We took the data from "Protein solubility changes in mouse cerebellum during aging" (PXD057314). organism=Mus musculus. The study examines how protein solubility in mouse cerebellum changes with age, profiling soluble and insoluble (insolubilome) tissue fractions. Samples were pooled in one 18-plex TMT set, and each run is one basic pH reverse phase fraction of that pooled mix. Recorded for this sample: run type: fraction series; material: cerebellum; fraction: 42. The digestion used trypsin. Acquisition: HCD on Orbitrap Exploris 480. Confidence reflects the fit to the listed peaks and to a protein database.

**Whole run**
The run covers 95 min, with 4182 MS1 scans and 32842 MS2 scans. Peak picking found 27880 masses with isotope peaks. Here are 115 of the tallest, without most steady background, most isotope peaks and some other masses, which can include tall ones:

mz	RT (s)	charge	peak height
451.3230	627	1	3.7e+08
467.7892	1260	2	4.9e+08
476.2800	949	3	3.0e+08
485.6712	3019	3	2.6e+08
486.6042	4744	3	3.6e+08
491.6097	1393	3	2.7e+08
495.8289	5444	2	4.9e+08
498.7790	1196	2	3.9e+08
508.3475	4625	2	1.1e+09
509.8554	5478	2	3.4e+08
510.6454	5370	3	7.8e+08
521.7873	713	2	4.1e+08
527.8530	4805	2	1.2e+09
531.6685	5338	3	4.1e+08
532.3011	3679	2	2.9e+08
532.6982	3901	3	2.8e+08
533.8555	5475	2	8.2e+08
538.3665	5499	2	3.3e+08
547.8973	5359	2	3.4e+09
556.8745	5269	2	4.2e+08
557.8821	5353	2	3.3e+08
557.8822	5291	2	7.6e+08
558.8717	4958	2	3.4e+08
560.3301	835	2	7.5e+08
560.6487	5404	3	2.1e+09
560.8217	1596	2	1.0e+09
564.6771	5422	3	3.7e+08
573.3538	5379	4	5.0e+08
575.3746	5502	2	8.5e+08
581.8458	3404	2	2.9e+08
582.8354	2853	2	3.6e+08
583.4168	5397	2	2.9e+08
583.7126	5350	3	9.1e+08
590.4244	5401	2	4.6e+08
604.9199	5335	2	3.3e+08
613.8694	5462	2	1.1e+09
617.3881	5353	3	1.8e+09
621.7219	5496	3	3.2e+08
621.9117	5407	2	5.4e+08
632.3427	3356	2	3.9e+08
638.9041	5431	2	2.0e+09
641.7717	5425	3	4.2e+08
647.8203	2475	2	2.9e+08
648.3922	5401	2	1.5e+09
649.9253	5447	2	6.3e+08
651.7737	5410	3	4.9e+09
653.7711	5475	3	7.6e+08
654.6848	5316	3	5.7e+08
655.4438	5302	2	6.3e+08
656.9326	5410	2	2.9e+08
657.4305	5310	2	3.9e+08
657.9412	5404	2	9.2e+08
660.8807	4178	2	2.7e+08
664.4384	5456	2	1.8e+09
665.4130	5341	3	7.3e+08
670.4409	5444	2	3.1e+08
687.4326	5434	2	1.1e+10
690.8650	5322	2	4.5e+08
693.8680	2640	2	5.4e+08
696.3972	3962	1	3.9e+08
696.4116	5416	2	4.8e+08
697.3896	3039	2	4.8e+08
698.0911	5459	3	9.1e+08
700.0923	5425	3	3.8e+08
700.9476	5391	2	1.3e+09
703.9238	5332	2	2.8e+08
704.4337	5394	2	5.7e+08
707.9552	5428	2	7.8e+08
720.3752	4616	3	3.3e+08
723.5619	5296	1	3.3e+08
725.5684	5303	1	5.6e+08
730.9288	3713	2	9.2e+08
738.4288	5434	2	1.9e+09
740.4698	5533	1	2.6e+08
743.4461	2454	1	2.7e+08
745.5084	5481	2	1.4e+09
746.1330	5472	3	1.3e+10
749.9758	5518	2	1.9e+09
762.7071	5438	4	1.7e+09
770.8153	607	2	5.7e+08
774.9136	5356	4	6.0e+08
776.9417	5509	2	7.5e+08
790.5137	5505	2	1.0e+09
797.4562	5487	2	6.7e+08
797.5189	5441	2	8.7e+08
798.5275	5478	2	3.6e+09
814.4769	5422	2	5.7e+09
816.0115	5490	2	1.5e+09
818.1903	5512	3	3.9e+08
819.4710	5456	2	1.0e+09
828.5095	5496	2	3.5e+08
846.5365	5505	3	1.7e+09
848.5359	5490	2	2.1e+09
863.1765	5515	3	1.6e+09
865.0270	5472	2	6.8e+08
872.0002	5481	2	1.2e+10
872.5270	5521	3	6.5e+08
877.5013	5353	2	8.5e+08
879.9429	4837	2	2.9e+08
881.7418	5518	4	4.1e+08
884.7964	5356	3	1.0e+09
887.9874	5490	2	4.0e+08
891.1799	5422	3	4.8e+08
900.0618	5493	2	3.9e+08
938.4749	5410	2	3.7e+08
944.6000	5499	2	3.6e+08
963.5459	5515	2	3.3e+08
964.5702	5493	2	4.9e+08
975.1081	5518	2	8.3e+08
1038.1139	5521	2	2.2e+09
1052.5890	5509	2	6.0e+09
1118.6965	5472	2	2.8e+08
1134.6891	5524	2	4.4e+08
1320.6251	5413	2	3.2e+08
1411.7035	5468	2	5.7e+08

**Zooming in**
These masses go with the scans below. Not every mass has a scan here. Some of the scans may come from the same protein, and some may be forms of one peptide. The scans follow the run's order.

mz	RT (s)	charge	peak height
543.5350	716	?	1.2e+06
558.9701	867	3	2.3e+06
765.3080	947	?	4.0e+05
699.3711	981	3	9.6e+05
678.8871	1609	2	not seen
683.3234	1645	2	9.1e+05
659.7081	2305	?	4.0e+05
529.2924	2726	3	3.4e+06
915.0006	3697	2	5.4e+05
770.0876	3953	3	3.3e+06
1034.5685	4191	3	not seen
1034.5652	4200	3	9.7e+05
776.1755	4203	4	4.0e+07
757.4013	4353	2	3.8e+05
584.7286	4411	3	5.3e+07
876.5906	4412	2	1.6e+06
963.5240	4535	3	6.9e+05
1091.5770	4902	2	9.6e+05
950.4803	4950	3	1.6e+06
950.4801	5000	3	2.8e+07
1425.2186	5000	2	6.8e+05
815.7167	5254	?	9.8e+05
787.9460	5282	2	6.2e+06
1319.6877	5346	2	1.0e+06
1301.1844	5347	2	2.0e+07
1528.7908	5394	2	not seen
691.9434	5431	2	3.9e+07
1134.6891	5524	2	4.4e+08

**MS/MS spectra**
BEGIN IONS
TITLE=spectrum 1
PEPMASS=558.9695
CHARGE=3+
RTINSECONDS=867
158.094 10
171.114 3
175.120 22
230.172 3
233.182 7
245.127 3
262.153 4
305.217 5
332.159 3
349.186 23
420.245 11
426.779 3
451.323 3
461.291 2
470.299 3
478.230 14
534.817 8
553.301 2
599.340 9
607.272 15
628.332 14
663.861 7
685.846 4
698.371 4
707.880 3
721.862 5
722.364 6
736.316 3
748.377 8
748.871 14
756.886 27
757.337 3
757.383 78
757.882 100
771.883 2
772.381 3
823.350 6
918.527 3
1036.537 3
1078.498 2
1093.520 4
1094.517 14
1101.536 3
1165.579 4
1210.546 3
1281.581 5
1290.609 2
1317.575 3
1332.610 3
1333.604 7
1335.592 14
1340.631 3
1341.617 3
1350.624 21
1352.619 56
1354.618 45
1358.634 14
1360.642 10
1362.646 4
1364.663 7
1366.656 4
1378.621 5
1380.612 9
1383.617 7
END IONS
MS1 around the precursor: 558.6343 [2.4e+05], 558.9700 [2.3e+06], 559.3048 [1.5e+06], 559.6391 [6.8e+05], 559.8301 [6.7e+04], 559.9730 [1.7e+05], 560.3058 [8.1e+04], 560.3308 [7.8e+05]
Possible identities:
#1 [TMTpro]-DK[TMTpro]SEEESSR 99%
Source protein: IQ motif and Sec7 domain 1 (Iqsec1, A0A1D5RM83)
Fragment annotation:
mz,ion
158.094,y1-NH3
175.120,y1
245.127,y2-NH3
262.153,y2
305.217,cleaved tag
332.159,y3-NH3
349.186,y3
420.245,b1
426.779,b2++
461.291,b3-H2O++
470.299,b3++
478.230,y4
534.817,b4++
599.340,b5++
607.272,y5
628.332,y8++
663.861,b6++
698.371,b7-H2O++
736.316,y6
823.350,y7

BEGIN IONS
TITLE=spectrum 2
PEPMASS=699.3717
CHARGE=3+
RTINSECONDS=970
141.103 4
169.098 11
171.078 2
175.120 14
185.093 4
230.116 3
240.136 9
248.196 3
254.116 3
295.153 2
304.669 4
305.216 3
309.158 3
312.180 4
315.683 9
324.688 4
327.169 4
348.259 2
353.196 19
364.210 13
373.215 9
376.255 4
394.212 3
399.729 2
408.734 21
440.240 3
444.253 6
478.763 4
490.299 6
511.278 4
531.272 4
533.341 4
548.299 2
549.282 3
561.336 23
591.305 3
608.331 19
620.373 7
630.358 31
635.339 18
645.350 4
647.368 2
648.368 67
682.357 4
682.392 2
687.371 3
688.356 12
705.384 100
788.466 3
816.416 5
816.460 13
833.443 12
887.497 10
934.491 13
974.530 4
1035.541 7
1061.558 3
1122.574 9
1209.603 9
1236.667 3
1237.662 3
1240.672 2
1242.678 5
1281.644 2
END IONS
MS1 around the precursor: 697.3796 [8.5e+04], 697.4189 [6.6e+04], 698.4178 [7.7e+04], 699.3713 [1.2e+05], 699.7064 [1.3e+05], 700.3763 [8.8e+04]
Possible identities:
#1 [TMTpro]-AGGASPAASSTTQPPAQHR 99%
Source protein: Interferon regulatory factor 2-binding protein 1 (Irf2bp1, Q8R3Y8)
Fragment annotation:
mz,ion
141.103,internal PA-CO
169.098,internal PA
175.120,y1
185.093,internal SP
230.116,internal TQ
240.136,internal PAA
295.153,y2-NH3
304.669,y5++
305.216,cleaved tag
309.158,internal TQP-H2O
312.180,y2
327.169,internal TQP
348.259,a1
353.196,y6++
376.255,b1
394.212,internal QPPA
440.240,y3
490.299,b3
511.278,y4
531.272,internal PPAQH
533.341,a4
561.336,b4
591.305,y5-NH3
608.331,y5
620.373,a5
630.358,b5-H2O
648.368,b5
688.356,y6-NH3
705.384,y6
788.466,a7
816.416,y7-NH3
816.460,b7
833.443,y7
887.497,b8
934.491,y8
974.530,b9
1035.541,y9
1061.558,b10
1122.574,y10
1209.603,y11

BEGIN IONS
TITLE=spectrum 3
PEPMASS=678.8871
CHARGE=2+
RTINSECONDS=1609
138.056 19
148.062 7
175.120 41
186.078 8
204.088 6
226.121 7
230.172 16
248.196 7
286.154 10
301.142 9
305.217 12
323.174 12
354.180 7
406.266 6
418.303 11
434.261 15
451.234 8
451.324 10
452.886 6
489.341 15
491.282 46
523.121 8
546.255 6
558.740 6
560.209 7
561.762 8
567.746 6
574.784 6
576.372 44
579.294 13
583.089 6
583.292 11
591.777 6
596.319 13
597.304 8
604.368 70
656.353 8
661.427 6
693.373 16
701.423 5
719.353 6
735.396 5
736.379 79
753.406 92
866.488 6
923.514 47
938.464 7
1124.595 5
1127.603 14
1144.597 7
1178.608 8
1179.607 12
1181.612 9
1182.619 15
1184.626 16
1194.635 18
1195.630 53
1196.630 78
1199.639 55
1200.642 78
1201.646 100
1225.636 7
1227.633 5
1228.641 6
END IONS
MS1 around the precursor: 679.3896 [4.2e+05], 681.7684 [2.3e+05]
Possible identities:
#1 [TMTpro]-EGIPPQQQR 99%
Source protein: Ubiquitin-like protein NEDD8 (Nedd8, P29595)
Fragment annotation:
mz,ion
175.120,y1
286.154,y2-NH3
305.217,cleaved tag
323.174,internal PPQ
354.180,internal PQQ
406.266,a1
434.261,b1
451.234,internal PPQQ
491.282,b2
576.372,a3
579.294,internal PPQQQ
604.368,b3
656.353,y5
701.423,b4
736.379,y6-NH3
753.406,y6
866.488,y7
923.514,y8

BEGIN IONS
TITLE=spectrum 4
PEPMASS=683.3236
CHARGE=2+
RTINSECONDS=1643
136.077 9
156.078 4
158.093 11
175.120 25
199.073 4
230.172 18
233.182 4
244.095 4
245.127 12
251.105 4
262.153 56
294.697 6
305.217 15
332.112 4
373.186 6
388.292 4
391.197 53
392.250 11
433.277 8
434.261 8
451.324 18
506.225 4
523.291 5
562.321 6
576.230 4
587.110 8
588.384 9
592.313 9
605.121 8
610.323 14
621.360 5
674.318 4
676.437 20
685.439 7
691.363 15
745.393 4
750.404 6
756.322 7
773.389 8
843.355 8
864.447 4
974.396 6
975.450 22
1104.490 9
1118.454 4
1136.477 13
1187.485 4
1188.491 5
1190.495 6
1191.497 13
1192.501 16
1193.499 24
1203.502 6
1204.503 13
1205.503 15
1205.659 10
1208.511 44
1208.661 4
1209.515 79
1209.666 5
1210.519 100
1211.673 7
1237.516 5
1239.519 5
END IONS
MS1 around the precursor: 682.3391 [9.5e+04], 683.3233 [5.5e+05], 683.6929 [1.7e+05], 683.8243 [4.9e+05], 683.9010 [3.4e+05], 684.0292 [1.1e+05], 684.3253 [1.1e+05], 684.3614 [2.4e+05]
Possible identities:
#1 [TMTpro]-SMSYSDESR 99%
Source protein: Serine/threonine-protein kinase SMG1 (Smg1, Q8BKX6)
Fragment annotation:
mz,ion
136.077,immonium Y
158.093,y1-NH3
175.120,y1
245.127,y2-NH3
262.153,y2
305.217,cleaved tag
332.112,internal SDE
373.186,y3-H2O
391.197,y3
392.250,b1
506.225,y4
523.291,b2
576.230,y5-NH3
592.313,b3-H2O
610.323,b3
674.318,p-H2O++
745.393,a4
756.322,y6
773.389,b4
843.355,y7
974.396,y8
975.450,b6
1104.490,b7

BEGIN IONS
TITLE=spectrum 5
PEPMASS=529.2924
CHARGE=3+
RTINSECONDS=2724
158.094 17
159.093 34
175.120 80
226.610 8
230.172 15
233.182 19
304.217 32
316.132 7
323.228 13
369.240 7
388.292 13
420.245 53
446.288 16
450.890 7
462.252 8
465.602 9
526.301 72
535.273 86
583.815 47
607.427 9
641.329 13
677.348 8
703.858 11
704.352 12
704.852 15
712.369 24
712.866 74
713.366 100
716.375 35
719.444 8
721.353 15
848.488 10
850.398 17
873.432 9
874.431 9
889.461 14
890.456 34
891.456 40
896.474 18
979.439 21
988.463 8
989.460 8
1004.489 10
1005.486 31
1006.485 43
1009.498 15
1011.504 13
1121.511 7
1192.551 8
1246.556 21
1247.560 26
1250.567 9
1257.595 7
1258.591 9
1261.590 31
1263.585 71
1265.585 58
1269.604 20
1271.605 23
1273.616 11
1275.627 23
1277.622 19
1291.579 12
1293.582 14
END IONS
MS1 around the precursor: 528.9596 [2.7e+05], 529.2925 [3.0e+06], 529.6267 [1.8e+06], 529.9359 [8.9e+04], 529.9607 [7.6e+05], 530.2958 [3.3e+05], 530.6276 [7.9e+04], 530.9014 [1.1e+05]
Possible identities:
#1 [TMTpro]-DDWEEK[TMTpro]R 99%
Source protein: Matrin-3 (Matr3, Q8K310)
Fragment annotation:
mz,ion
158.094,y1-NH3
159.093,immonium W
175.120,y1
304.217,y2++
420.245,b1
526.301,y5++
535.273,b2
583.815,y6++
607.427,y2
719.444,y3-NH3
721.353,b3
848.488,y4-NH3
850.398,b4
979.439,b5

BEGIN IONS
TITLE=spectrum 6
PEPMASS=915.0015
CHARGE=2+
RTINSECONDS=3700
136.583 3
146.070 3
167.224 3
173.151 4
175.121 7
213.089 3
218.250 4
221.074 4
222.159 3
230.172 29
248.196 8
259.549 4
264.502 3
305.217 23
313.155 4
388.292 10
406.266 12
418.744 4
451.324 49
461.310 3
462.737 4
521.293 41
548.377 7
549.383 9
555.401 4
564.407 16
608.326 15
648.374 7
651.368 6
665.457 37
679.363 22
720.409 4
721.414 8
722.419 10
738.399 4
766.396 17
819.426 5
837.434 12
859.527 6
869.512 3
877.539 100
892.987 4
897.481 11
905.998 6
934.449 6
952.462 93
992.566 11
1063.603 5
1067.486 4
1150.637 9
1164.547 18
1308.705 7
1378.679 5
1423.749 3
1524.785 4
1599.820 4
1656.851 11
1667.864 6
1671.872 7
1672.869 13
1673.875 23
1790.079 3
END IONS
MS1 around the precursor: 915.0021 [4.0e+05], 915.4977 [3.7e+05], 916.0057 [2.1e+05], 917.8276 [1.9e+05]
Possible identities:
#1 [TMTpro]-TDSASADPDTLK[TMTpro] 99%
Source protein: Serine/threonine-protein kinase SMG1 (Smg1, Q8BKX6)
Fragment annotation:
mz,ion
213.089,internal DP
305.217,cleaved tag
406.266,b1
451.324,y1
521.293,b2
564.407,y2
608.326,b3
651.368,a4
665.457,y3
679.363,b4
738.399,a5
766.396,b5
819.426,b6-H2O
837.434,b6
859.527,y5-H2O
877.539,y5
905.998,p-H2O++
934.449,b7-H2O
952.462,b7
992.566,y6
1063.603,y7
1150.637,y8
1164.547,b9
1308.705,y10
1378.679,b11

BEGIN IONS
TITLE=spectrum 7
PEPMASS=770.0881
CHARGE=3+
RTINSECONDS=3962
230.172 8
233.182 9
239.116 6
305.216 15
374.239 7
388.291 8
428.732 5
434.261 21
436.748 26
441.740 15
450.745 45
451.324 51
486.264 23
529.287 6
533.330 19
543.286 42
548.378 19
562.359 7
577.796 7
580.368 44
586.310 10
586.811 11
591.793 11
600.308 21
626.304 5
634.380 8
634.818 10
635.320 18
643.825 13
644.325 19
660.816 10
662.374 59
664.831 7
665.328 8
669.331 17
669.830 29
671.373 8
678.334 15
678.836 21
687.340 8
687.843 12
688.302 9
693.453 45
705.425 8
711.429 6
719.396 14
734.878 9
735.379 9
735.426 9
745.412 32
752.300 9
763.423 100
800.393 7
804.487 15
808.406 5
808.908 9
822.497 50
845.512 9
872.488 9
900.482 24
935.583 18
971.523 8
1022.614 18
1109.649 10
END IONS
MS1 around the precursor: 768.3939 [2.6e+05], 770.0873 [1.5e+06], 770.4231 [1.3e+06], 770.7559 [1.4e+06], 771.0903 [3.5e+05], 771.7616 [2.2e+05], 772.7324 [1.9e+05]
Possible identities:
#1 [TMTpro]-EVETHANNSSIELEK[TMTpro] 99%
Source protein: Serine/threonine-protein kinase TAO3 (Taok3, Q8BYC6)
Fragment annotation:
mz,ion
239.116,internal TH
305.216,cleaved tag
434.261,b1
441.740,b5-H2O++
450.745,b5++
451.324,y1
486.264,b6++
533.330,b2
543.286,b7++
562.359,y2-H2O
580.368,y2
591.793,b8-NH3++
600.308,b8++
634.380,a3
634.818,b9-H2O++
643.825,b9++
644.325,b9++ 13C
662.374,b3
678.334,b10-H2O++
678.836,b10-H2O++ 13C
687.340,b10++
687.843,b10++ 13C
693.453,y3
734.878,b11-H2O++
735.379,b11-H2O++ 13C
735.426,a4
745.412,b4-H2O
763.423,b4
804.487,y4-H2O
808.406,b12++
808.908,b12++ 13C
822.497,y4
872.488,a5
900.482,b5
935.583,y5
971.523,b6
1022.614,y6
1109.649,y7

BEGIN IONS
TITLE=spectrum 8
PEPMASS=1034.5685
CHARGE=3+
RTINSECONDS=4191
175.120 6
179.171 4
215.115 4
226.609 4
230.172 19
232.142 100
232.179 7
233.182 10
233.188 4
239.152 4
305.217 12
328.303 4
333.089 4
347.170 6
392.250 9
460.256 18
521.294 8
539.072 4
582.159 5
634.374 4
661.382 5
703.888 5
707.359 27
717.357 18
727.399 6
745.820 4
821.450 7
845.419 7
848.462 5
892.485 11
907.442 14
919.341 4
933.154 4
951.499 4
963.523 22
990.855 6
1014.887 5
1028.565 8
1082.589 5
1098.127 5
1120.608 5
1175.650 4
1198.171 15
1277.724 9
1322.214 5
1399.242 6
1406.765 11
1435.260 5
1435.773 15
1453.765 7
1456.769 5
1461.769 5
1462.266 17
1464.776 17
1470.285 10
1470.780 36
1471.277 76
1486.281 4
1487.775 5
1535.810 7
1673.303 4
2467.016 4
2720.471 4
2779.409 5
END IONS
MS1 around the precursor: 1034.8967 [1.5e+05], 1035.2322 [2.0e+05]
Possible identities:
#1 [TMTpro]-SEADAEK[TMTpro]NLEEK[TMTpro]QGAEIDGR 99%
Source protein: Nucleolin (Ncl, P09405)
Fragment annotation:
mz,ion
175.120,y1
215.115,y2-NH3
232.142,y2
305.217,cleaved tag
347.170,y3
392.250,b1
460.256,y4
521.294,b2
703.888,y10++
707.359,b4
717.357,y7
727.399,b8++
845.419,y8
848.462,b10++
907.442,b6
1028.565,p-H2O+++
1098.127,y14++
1198.171,y16++
1277.724,y9
1406.765,y10
1435.773,b18++
1535.810,y11

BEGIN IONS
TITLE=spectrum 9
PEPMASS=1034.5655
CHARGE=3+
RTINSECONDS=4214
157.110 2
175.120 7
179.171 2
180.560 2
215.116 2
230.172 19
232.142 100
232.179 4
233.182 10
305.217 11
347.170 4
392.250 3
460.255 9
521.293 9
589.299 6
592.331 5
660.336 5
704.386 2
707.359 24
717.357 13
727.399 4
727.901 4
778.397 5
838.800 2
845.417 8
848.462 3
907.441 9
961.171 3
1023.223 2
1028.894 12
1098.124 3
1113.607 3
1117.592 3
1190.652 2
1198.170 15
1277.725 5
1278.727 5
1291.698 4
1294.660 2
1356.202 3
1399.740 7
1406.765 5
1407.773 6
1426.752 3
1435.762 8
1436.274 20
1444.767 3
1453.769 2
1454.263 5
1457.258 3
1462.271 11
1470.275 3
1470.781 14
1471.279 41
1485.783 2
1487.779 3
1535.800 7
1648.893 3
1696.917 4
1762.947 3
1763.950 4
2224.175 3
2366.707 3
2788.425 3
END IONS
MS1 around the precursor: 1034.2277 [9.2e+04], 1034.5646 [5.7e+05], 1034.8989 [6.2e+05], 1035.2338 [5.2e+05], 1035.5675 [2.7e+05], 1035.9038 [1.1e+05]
Same precursor as scan 8 and at about the same time. The peaks in common include scan 8's y4, y7, y8, y9, y10, y11, y14++ and y16++.
Possible identities:
#1 [TMTpro]-SEADAEK[TMTpro]NLEEK[TMTpro]QGAEIDGR 99%
Source protein: Nucleolin (Ncl, P09405)
Fragment annotation:
mz,ion
157.110,y1-H2O
175.120,y1
215.116,y2-NH3
232.142,y2
305.217,cleaved tag
347.170,y3
392.250,b1
460.255,y4
521.293,b2
589.299,y5
592.331,b3
660.336,y6
707.359,b4
717.357,y7
727.399,b8++
727.901,b8++ 13C
778.397,b5
845.417,y8
848.462,b10++
907.441,b6
1028.894,p-NH3+++
1098.124,y14++
1198.170,y16++
1277.725,y9
1278.727,y9 13C
1406.765,y10
1407.773,y10 13C
1435.762,b18++
1436.274,b18++ 13C
1535.800,y11
1648.893,y12
1762.947,y13
1763.950,y13 13C

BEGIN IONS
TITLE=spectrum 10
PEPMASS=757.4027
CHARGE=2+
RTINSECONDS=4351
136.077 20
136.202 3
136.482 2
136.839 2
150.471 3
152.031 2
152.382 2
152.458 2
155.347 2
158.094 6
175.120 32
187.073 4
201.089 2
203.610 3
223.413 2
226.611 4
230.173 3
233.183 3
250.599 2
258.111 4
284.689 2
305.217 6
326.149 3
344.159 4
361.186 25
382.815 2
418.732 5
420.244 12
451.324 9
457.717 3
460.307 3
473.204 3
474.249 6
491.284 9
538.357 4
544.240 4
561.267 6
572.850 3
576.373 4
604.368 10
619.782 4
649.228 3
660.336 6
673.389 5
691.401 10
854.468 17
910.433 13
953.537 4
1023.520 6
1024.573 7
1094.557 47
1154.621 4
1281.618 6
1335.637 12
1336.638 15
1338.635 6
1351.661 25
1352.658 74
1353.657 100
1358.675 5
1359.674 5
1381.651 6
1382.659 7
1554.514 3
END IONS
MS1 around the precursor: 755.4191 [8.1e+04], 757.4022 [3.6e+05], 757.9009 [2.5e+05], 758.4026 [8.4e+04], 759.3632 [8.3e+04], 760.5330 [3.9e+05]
Possible identities:
#1 [TMTpro]-DAISYVAEGER 99%
Source protein: Sodium/hydrogen exchanger 3 (Slc9a3, G3X939)
Fragment annotation:
mz,ion
136.077,immonium Y
158.094,y1-NH3
175.120,y1
187.073,internal EG
201.089,internal AE
258.111,internal AEG
305.217,cleaved tag
344.159,y3-NH3
361.186,y3
420.244,b1
473.204,y4-NH3
491.284,b2
544.240,y5-NH3
561.267,y5
576.373,a3
604.368,b3
660.336,y6
673.389,b4-H2O
691.401,b4
854.468,b5
910.433,y8
953.537,b6
1023.520,y9
1024.573,b7
1094.557,y10

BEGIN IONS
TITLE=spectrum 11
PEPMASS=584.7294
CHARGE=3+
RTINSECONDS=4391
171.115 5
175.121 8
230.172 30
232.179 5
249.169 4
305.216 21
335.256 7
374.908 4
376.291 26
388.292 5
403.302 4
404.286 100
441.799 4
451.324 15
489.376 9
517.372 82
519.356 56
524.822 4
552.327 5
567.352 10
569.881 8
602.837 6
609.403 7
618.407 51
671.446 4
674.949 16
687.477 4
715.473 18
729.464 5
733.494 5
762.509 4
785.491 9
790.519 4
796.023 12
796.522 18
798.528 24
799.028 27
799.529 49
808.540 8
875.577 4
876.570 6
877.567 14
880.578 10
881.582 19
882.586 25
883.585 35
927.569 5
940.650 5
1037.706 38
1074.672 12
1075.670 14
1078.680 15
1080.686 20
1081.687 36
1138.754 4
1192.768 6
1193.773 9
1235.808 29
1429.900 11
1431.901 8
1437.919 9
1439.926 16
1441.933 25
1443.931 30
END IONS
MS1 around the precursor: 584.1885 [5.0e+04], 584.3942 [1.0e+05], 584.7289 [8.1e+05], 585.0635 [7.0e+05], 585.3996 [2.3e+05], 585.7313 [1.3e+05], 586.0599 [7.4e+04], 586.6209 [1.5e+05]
Possible identities:
#1 [TMTpro]-VIPTPGK[TMTpro]K[TMTpro] 99%
Source protein: Nucleolin (Ncl, P09405)
Fragment annotation:
mz,ion
305.216,cleaved tag
376.291,a1
404.286,b1
451.324,y1
489.376,a2
517.372,b2
519.356,y4++
569.881,y5++
609.403,y6-H2O++
618.407,y6++
674.949,y7++
687.477,a4
715.473,b4
785.491,internal PTPGK[TMTpro]
940.650,y3
1037.706,y4
1138.754,y5
1235.808,y6

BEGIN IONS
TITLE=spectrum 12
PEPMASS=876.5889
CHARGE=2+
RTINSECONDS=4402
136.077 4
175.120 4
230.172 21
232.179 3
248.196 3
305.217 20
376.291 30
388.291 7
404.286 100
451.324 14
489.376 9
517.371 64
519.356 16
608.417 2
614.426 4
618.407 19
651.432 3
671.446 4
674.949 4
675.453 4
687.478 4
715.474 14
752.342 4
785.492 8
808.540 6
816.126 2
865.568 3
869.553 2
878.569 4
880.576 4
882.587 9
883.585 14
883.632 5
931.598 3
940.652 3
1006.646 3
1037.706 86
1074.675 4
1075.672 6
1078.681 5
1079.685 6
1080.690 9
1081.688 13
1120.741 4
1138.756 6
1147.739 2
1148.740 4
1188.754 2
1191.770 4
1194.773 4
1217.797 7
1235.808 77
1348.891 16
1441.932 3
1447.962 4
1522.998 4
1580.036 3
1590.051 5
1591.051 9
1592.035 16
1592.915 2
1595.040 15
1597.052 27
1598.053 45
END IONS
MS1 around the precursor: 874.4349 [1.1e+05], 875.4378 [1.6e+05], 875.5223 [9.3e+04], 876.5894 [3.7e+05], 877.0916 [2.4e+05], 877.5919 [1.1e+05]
Same neutral mass as scan 11, in a different charge state and at about the same time. Shared peaks include scan 11's y1, y3, y4, y4++, y5, y6, y6++ and y7++.
Possible identities:
#1 [TMTpro]-VIPTPGK[TMTpro]K[TMTpro] 99%
Source protein: Nucleolin (Ncl, P09405)
Fragment annotation:
mz,ion
305.217,cleaved tag
376.291,a1
404.286,b1
451.324,y1
489.376,a2
517.371,b2
519.356,y4++
614.426,b3
618.407,y6++
651.432,b7++
674.949,y7++
675.453,y7++ 13C
687.478,a4
715.474,b4
785.492,internal PTPGK[TMTpro]
869.553,b6
883.632,y2
940.652,y3
1037.706,y4
1120.741,y5-H2O
1138.756,y5
1217.797,y6-H2O
1235.808,y6
1348.891,y7

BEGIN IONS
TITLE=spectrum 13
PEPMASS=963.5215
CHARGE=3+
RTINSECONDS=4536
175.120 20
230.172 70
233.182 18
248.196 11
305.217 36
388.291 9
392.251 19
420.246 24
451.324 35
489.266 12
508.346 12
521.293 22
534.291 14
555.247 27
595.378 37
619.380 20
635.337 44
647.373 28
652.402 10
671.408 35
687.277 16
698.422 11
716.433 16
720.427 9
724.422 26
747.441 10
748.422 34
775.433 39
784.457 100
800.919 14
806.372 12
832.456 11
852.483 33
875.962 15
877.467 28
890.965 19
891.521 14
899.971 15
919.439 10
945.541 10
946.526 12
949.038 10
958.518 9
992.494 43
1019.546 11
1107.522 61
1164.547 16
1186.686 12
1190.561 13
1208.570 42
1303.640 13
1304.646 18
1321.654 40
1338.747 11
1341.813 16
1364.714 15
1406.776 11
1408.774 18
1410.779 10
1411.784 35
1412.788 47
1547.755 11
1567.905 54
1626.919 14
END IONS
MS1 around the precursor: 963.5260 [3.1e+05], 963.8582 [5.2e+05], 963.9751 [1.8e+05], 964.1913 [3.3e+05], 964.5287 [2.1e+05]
Possible identities:
#1 [TMTpro]-SENLEDDTLPEGK[TMTpro]QESGK[TMTpro] 99%
Source protein: Zinc finger protein 638 (Znf638, Q61464)
Fragment annotation:
mz,ion
305.217,cleaved tag
392.251,b1
451.324,y1
508.346,y2
521.293,b2
595.378,y3
619.380,internal EGK[TMTpro]
635.337,b3
671.408,y7++
716.433,internal PEGK[TMTpro]
720.427,a4
724.422,y4
747.441,internal EGK[TMTpro]Q
748.422,b4
784.457,y9++
852.483,y5
877.467,b5
891.521,y11++
949.038,y12++
992.494,b6
1107.522,b7
1190.561,b8-H2O
1208.570,b8
1303.640,b9-H2O
1304.646,b9-H2O 13C
1321.654,b9
1341.813,y7
1547.755,b11
1567.905,y9

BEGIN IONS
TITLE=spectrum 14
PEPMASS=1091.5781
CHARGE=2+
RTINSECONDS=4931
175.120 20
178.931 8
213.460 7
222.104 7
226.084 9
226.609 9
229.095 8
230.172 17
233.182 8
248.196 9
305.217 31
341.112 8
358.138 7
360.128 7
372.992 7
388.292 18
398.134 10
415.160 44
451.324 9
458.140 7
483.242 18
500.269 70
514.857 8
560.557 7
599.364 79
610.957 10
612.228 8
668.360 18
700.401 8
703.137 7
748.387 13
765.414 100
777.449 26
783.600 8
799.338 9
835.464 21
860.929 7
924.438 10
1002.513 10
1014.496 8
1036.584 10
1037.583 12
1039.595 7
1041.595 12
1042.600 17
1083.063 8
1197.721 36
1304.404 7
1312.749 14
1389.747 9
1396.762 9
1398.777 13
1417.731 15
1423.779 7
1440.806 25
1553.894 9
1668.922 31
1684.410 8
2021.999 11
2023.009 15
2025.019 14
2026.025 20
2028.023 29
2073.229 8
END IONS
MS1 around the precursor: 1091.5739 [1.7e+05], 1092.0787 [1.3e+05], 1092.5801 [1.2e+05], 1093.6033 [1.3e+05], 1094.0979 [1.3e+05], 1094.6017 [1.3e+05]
Possible identities:
#1 [Acetyl]-SNNGVDIQDK[TMTpro]PPAPPMR 99%
Source protein: Serine/threonine-protein kinase PAK 1 (Pak1, O88643)
Fragment annotation:
mz,ion
175.120,y1
226.084,b2-H2O
229.095,internal NN
305.217,cleaved tag
341.112,b3-NH3
358.138,b3
398.134,b4-NH3
415.160,b4
483.242,y4-NH3
500.269,y4
599.364,y8++
612.228,b6-NH3
668.360,y6
748.387,y7-NH3
765.414,y7
777.449,y11++
1083.063,p-NH3++
1197.721,y8
1312.749,y9
1389.747,a10
1417.731,b10
1423.779,y10-NH3
1440.806,y10
1553.894,y11
1668.922,y12

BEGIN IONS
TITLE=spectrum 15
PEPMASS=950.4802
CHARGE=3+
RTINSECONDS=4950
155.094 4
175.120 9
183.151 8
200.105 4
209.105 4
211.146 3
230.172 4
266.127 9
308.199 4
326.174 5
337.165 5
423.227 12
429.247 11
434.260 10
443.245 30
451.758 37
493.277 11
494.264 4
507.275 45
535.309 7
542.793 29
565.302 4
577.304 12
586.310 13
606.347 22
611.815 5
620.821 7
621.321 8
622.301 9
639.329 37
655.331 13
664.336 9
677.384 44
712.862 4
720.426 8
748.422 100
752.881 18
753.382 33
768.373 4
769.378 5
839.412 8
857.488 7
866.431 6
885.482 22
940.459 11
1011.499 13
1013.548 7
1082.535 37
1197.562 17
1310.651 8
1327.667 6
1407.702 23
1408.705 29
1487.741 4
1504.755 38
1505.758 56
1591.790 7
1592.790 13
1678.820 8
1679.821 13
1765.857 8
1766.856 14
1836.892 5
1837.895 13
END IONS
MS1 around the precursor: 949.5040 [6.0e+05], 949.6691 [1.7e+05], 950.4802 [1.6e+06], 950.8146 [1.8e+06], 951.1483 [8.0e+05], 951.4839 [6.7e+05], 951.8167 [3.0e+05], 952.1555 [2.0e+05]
Possible identities:
#1 [TMTpro]-ETAAAHQASSSPPIDAATAEPYGFR 99%
Source protein: Microtubule-associated protein 1B (Map1b, P14873)
Fragment annotation:
mz,ion
175.120,y1
183.151,internal PI-CO
200.105,internal QA
209.105,internal AH
211.146,internal PI
266.127,internal HQ
308.199,internal PPI
326.174,internal PID
337.165,internal AHQ
423.227,internal PPID
434.260,b1
443.245,b6++
494.264,internal PPIDA
507.275,b7++
535.309,b2
542.793,b8++
565.302,internal PPIDAA
577.304,b9-H2O++
586.310,b9++
606.347,b3
620.821,b10-H2O++
621.321,b10-H2O++ 13C
622.301,y5-NH3
639.329,y5
664.336,b11-H2O++
677.384,b4
712.862,b12-H2O++
720.426,a5
748.422,b5
752.881,y14++
768.373,y6
839.412,y7
857.488,a6
885.482,b6
940.459,y8
1011.499,y9
1013.548,b7
1082.535,y10
1197.562,y11
1310.651,y12
1327.667,b11-H2O
1407.702,y13
1408.705,y13 13C
1487.741,y14-NH3
1504.755,y14
1505.758,y14 13C
1591.790,y15
1592.790,y15 13C
1678.820,y16
1679.821,y16 13C
1765.857,y17
1766.856,y17 13C
1836.892,y18

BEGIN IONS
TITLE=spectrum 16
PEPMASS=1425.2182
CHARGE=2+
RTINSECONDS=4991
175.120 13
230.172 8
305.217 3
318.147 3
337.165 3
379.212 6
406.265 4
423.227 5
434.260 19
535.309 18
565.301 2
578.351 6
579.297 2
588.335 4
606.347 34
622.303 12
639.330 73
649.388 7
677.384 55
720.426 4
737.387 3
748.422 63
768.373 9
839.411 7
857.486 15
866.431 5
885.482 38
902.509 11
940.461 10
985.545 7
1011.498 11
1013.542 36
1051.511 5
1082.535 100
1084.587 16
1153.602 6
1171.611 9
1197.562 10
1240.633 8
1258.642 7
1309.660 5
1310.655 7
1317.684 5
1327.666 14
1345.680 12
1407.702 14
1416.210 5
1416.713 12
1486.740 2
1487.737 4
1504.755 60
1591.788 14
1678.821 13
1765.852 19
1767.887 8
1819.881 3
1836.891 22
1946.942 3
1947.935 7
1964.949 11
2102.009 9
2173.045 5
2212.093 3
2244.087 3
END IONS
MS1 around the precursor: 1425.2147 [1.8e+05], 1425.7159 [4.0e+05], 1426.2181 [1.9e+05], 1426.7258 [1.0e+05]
The same neutral mass as scan 15, in a different charge state. Shared peaks include scan 15's y11, y12, y13, y14, y15, y16, y17 and y18.
Possible identities:
#1 [TMTpro]-ETAAAHQASSSPPIDAATAEPYGFR 99%
Source protein: Microtubule-associated protein 1B (Map1b, P14873)
Fragment annotation:
mz,ion
175.120,y1
305.217,cleaved tag
318.147,internal PYG
337.165,internal AHQ
379.212,y3
406.265,a1
423.227,internal PPID
434.260,b1
535.309,b2
565.301,internal PPIDAA
578.351,a3
588.335,b3-H2O
606.347,b3
622.303,y5-NH3
639.330,y5
649.388,a4
677.384,b4
720.426,a5
748.422,b5
768.373,y6
839.411,y7
857.486,a6
885.482,b6
940.461,y8
985.545,a7
1011.498,y9
1013.542,b7
1051.511,y20++
1082.535,y10
1084.587,b8
1153.602,b9-H2O
1171.611,b9
1197.562,y11
1240.633,b10-H2O
1258.642,b10
1310.655,y12
1317.684,a11
1327.666,b11-H2O
1345.680,b11
1407.702,y13
1416.210,p-H2O++
1416.713,p-NH3++
1486.740,y14-H2O
1487.737,y14-NH3
1504.755,y14
1591.788,y15
1678.821,y16
1765.852,y17
1767.887,b15
1836.891,y18
1946.942,y19-H2O
1947.935,y19-NH3
1964.949,y19
2102.009,y20
2173.045,y21
2244.087,y22

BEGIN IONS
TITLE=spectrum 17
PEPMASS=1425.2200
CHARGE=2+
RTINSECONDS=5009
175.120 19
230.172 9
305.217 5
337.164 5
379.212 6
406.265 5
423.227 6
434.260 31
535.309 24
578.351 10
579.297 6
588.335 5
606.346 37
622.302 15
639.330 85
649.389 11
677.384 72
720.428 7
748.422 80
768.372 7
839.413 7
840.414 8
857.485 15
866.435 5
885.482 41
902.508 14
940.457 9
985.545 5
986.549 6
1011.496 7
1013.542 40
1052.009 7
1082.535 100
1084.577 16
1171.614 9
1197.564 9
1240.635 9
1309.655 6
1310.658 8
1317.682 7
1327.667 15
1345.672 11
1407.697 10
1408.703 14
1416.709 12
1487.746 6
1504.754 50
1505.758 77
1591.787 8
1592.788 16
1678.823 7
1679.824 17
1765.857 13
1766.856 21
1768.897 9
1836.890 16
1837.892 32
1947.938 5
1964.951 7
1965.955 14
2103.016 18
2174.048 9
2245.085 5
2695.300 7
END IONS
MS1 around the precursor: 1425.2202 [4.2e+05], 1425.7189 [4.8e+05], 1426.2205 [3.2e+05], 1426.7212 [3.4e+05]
Same precursor as scan 16 and at about the same time. Recurring here: scan 16's y12, y13, y14, y15, y16, y17, y18 and y19.
Possible identities:
#1 [TMTpro]-ETAAAHQASSSPPIDAATAEPYGFR 99%
Source protein: Microtubule-associated protein 1B (Map1b, P14873)
Fragment annotation:
mz,ion
175.120,y1
305.217,cleaved tag
337.164,internal AHQ
379.212,y3
406.265,a1
423.227,internal PPID
434.260,b1
535.309,b2
578.351,a3
588.335,b3-H2O
606.346,b3
622.302,y5-NH3
639.330,y5
649.389,a4
677.384,b4
720.428,a5
748.422,b5
768.372,y6
839.413,y7
857.485,a6
885.482,b6
940.457,y8
985.545,a7
986.549,a7 13C
1011.496,y9
1013.542,b7
1082.535,y10
1084.577,b8
1171.614,b9
1197.564,y11
1240.635,b10-H2O
1310.658,y12
1317.682,a11
1327.667,b11-H2O
1345.672,b11
1407.697,y13
1408.703,y13 13C
1416.709,p-NH3++
1504.754,y14
1505.758,y14 13C
1591.787,y15
1678.823,y16
1765.857,y17
1766.856,y17 13C
1836.890,y18
1837.892,y18 13C
1947.938,y19-NH3
1964.951,y19
1965.955,y19 13C

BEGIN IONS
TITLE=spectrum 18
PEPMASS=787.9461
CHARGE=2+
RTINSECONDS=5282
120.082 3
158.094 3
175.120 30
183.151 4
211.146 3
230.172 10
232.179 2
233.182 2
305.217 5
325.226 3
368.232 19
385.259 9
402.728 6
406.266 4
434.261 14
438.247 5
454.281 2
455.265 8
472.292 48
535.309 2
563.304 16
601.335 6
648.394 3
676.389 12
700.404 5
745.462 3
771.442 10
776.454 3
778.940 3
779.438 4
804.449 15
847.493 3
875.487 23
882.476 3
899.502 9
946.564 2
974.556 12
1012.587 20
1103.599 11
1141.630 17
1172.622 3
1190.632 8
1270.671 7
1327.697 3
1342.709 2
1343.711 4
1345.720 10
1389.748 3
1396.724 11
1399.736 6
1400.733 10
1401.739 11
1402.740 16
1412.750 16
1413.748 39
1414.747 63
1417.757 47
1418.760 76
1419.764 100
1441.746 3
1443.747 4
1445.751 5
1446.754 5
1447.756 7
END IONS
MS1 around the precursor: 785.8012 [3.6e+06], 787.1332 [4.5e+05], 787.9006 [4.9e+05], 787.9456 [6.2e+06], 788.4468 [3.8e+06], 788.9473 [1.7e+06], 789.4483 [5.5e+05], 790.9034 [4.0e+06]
Possible identities:
#1 [TMTpro]-EELQAVESPLR 99%
Source protein: Constitutive coactivator of peroxisome proliferator-activated receptor gamma (Fam120b, Q6RI63)
Fragment annotation:
mz,ion
158.094,y1-NH3
175.120,y1
183.151,internal PL-CO
211.146,internal PL
305.217,cleaved tag
368.232,y3-NH3
385.259,y3
406.266,a1
434.261,b1
454.281,y4-H2O
455.265,y4-NH3
472.292,y4
535.309,a2
563.304,b2
601.335,y5
648.394,a3
676.389,b3
700.404,y6
771.442,y7
776.454,a4
778.940,p-H2O++
779.438,p-NH3++
804.449,b4
847.493,a5
875.487,b5
882.476,y8-NH3
899.502,y8
946.564,a6
974.556,b6
1012.587,y9
1103.599,b7
1141.630,y10
1172.622,b8-H2O
1190.632,b8

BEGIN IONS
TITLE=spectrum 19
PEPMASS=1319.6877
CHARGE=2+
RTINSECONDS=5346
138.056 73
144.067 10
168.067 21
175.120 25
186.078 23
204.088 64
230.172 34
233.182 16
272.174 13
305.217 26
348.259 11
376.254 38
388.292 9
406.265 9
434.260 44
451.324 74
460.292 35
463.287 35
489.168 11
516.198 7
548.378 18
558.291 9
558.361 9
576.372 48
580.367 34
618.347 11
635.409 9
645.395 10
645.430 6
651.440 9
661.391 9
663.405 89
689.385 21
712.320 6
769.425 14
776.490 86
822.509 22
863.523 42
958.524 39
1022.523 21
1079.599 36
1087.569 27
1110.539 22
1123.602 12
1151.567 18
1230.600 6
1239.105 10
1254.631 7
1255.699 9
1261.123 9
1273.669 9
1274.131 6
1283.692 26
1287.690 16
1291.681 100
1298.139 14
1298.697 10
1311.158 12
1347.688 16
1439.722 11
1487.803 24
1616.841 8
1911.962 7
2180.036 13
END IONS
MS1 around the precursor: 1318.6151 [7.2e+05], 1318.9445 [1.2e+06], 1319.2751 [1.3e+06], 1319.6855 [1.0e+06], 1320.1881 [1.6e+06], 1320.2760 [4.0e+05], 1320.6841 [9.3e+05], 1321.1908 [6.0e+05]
Possible identities:
#1 [TMTpro]-ASLSPM[Oxidation]DEPVPDSESPVEK[TMTpro] 99%
Source protein: Microtubule-associated protein 1B (Map1b, P14873)
Fragment annotation:
mz,ion
305.217,cleaved tag
348.259,a1
376.254,b1
451.324,y1
463.287,b2
489.168,internal PM[Oxidation]DE
516.198,internal PDSES
548.378,a3
558.361,b3-H2O
576.372,b3
580.367,y2
635.409,a4
645.395,b4-H2O
663.405,b4
776.490,y4
863.523,y5
958.524,b7-CH4SO
1022.523,b7
1079.599,y7
1087.569,b8-CH4SO
1151.567,b8
1230.600,b9-H2O
1273.669,y9-H2O
1283.692,b10-CH4SO
1287.690,p-CH4SO++
1291.681,y9
1347.688,b10
1487.803,y11
1616.841,y12
1911.962,y15-CH4SO

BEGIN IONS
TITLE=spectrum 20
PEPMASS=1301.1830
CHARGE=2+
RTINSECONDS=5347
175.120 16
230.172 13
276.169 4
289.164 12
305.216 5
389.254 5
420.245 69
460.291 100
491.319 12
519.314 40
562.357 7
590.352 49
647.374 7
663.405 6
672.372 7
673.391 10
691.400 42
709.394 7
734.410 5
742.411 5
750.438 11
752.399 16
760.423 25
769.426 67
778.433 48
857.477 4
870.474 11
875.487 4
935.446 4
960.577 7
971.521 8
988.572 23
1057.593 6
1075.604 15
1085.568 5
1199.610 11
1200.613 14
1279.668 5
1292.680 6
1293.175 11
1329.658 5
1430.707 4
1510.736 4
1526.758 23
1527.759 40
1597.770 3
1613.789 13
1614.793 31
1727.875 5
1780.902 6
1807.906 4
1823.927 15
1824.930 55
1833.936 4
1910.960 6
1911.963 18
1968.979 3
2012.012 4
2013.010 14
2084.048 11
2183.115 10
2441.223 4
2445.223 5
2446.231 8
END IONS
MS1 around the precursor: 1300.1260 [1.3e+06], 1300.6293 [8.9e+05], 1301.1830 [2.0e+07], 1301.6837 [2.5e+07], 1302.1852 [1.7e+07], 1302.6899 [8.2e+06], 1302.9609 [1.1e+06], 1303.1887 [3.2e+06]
Possible identities:
#1 [TMTpro]-DVATSPISPTENNTTPPDALTR 99%
Source protein: Serine/threonine-protein kinase PAK 1 (Pak1, O88643)
Fragment annotation:
mz,ion
175.120,y1
276.169,y2
305.216,cleaved tag
389.254,y3
420.245,b1
460.291,y4
491.319,a2
519.314,b2
562.357,a3
590.352,b3
663.405,a4
672.372,y6
673.391,b4-H2O
691.400,b4
750.438,a5
752.399,y7-NH3
760.423,b5-H2O
769.426,y7
778.433,b5
857.477,b6-H2O
870.474,y8
875.487,b6
960.577,a7
971.521,y9
988.572,b7
1057.593,b8-H2O
1075.604,b8
1085.568,y10
1199.610,y11
1200.613,y11 13C
1526.758,y14
1527.759,y14 13C
1613.789,y15
1823.927,y17
1910.960,y18
1911.963,b16-H2O
2012.012,y19

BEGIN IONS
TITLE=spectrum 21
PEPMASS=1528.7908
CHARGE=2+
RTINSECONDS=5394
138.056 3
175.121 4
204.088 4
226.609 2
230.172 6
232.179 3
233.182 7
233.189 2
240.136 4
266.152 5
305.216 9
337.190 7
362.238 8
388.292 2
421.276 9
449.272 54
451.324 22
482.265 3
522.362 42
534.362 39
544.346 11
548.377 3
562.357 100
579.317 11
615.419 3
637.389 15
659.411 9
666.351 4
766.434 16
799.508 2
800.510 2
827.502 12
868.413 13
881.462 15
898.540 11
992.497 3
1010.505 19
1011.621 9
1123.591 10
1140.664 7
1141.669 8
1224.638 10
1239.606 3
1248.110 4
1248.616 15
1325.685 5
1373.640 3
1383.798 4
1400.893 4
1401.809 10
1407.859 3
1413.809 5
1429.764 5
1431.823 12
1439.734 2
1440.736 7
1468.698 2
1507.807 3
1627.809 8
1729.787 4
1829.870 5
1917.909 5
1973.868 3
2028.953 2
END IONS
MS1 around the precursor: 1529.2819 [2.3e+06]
Possible identities:
#1 [TMTpro]-GSLPPAALESSDSTNTTIEDEDAK[TMTpro] 99%
Source protein: calcium/calmodulin-dependent protein kinase (Camk2b, Q5SVI1)
Fragment annotation:
mz,ion
240.136,internal PAA
266.152,internal PPA
305.216,cleaved tag
337.190,internal PPAA
362.238,b1
421.276,a2
449.272,b2
451.324,y1
482.265,internal PAALE
522.362,y2
534.362,a3
544.346,b3-H2O
562.357,b3
579.317,internal PPAALE
637.389,y3
659.411,b4
766.434,y4
799.508,a6
827.502,b6
881.462,y5
898.540,b7
992.497,y6-H2O
1010.505,y6
1011.621,b8
1123.591,y7
1140.664,b9
1141.669,b9 13C
1224.638,y8
1239.606,y21-NH3++
1248.110,y21++
1325.685,y9
1429.764,b12
1439.734,y10
1627.809,y12
1829.870,y14

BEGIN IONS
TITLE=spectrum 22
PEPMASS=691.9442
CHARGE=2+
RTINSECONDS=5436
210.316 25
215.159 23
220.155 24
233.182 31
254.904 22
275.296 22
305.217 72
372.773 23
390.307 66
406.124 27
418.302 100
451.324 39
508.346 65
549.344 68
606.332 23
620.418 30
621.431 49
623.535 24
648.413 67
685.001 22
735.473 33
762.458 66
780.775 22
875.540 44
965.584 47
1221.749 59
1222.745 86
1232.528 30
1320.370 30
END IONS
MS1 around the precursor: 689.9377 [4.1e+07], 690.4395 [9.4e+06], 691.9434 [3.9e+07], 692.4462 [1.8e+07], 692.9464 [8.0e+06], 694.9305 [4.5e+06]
Possible identities:
#1 [TMTpro]-LMVNLGK[TMTpro] 99%
Source protein: Neurexin-3 (Nrxn3, E9Q2X2)
Fragment annotation:
mz,ion
305.217,cleaved tag
390.307,a1
418.302,b1
451.324,y1
508.346,y2
549.344,b2
620.418,a3
621.431,y3
648.413,b3
735.473,y4
762.458,b4
875.540,b5
965.584,y6

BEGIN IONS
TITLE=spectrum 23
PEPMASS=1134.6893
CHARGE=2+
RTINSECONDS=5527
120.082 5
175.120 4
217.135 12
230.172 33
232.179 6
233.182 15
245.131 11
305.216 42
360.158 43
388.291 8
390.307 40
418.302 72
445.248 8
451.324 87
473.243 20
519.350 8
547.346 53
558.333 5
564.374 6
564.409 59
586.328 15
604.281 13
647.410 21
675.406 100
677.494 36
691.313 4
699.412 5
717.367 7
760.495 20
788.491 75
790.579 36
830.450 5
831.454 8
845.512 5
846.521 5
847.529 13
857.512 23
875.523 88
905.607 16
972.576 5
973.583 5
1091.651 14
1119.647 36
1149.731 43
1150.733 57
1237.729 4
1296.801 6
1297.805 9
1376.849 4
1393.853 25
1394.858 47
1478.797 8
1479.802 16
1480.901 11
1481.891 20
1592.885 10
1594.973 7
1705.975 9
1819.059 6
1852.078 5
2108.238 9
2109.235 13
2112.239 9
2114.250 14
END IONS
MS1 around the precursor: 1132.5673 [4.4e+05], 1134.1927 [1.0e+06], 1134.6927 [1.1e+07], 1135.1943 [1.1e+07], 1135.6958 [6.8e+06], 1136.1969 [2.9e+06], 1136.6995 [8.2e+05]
Possible identities:
#1 [TMTpro]-IEQLSPFPFDLLLK[TMTpro] 99%
Source protein: 2-oxoglutarate dehydrogenase complex component E1 (Ogdh, Q60597)
Fragment annotation:
mz,ion
120.082,immonium F
217.135,internal PF-CO
245.131,internal PF
305.216,cleaved tag
360.158,internal PFD
390.307,a1
418.302,b1
445.248,internal LSPF
451.324,y1
473.243,internal PFDL
519.350,a2
547.346,b2
564.409,y2
586.328,internal PFDLL
604.281,internal PFPFD
647.410,a3
675.406,b3
677.494,y3
699.412,internal PFDLLL
717.367,internal PFPFDL
760.495,a4
788.491,b4
790.579,y4
847.529,a5
857.512,b5-H2O
875.523,b5
905.607,y5
972.576,b6
973.583,b6 13C
1091.651,a7
1119.647,b7
1149.731,y7
1150.733,y7 13C
1296.801,y8
1297.805,y8 13C
1393.853,y9
1478.797,b10

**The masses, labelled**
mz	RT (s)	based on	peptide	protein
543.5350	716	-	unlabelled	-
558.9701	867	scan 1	[TMTpro]-DK[TMTpro]SEEESSR	Iqsec1
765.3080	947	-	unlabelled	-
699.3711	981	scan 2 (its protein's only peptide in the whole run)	[TMTpro]-AGGASPAASSTTQPPAQHR	Irf2bp1 (rests on one peptide)
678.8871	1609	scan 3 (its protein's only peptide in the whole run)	[TMTpro]-EGIPPQQQR	Nedd8 (rests on one peptide)
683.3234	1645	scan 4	[TMTpro]-SMSYSDESR	Smg1
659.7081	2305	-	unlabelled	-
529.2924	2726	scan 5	[TMTpro]-DDWEEK[TMTpro]R	Matr3
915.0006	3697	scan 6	[TMTpro]-TDSASADPDTLK[TMTpro]	Smg1
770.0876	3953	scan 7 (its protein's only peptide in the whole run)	[TMTpro]-EVETHANNSSIELEK[TMTpro]	Taok3 (rests on one peptide)
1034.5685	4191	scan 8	[TMTpro]-SEADAEK[TMTpro]NLEEK[TMTpro]QGAEIDGR	Ncl
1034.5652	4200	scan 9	[TMTpro]-SEADAEK[TMTpro]NLEEK[TMTpro]QGAEIDGR	Ncl
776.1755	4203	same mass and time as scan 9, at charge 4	[TMTpro]-SEADAEK[TMTpro]NLEEK[TMTpro]QGAEIDGR	Ncl
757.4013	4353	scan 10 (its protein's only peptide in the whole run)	[TMTpro]-DAISYVAEGER	Slc9a3 (rests on one peptide)
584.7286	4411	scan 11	[TMTpro]-VIPTPGK[TMTpro]K[TMTpro]	Ncl
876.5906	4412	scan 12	[TMTpro]-VIPTPGK[TMTpro]K[TMTpro]	Ncl
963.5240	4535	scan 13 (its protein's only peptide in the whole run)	[TMTpro]-SENLEDDTLPEGK[TMTpro]QESGK[TMTpro]	Znf638 (rests on one peptide)
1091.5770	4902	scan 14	[Acetyl]-SNNGVDIQDK[TMTpro]PPAPPMR	Pak1
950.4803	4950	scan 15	[TMTpro]-ETAAAHQASSSPPIDAATAEPYGFR	Map1b
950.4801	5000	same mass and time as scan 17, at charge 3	[TMTpro]-ETAAAHQASSSPPIDAATAEPYGFR	Map1b
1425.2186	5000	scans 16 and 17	[TMTpro]-ETAAAHQASSSPPIDAATAEPYGFR	Map1b
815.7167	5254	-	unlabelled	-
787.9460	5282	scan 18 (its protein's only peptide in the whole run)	[TMTpro]-EELQAVESPLR	Fam120b (rests on one peptide)
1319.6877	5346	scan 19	[TMTpro]-ASLSPM[Oxidation]DEPVPDSESPVEK[TMTpro]	Map1b
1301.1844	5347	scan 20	[TMTpro]-DVATSPISPTENNTTPPDALTR	Pak1
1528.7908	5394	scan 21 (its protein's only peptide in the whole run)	[TMTpro]-GSLPPAALESSDSTNTTIEDEDAK[TMTpro]	Camk2b (rests on one peptide)
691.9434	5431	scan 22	[TMTpro]-LMVNLGK[TMTpro]	Nrxn3
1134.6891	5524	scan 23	[TMTpro]-IEQLSPFPFDLLLK[TMTpro]	Ogdh

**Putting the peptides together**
- Scans 4 and 6: 2 peptides of Serine/threonine-protein kinase SMG1 (Smg1, Q8BKX6). These scans cover residues 30-41 and 138-146 of its 3658 residues.
- Scans 8, 9, 11 and 12: 2 peptides of Nucleolin (Ncl, P09405). These scans cover residues 103-110 and 440-459 of its 707 residues.
- Scans 14 and 20: 2 peptides of Serine/threonine-protein kinase PAK 1 (Pak1, O88643). These scans cover residues 2-18 and 216-237 of its 545 residues.
- Scans 15, 16, 17 and 19: 2 peptides of Microtubule-associated protein 1B (Map1b, P14873). These scans cover residues 1370-1388 and 1805-1829 of its 2464 residues.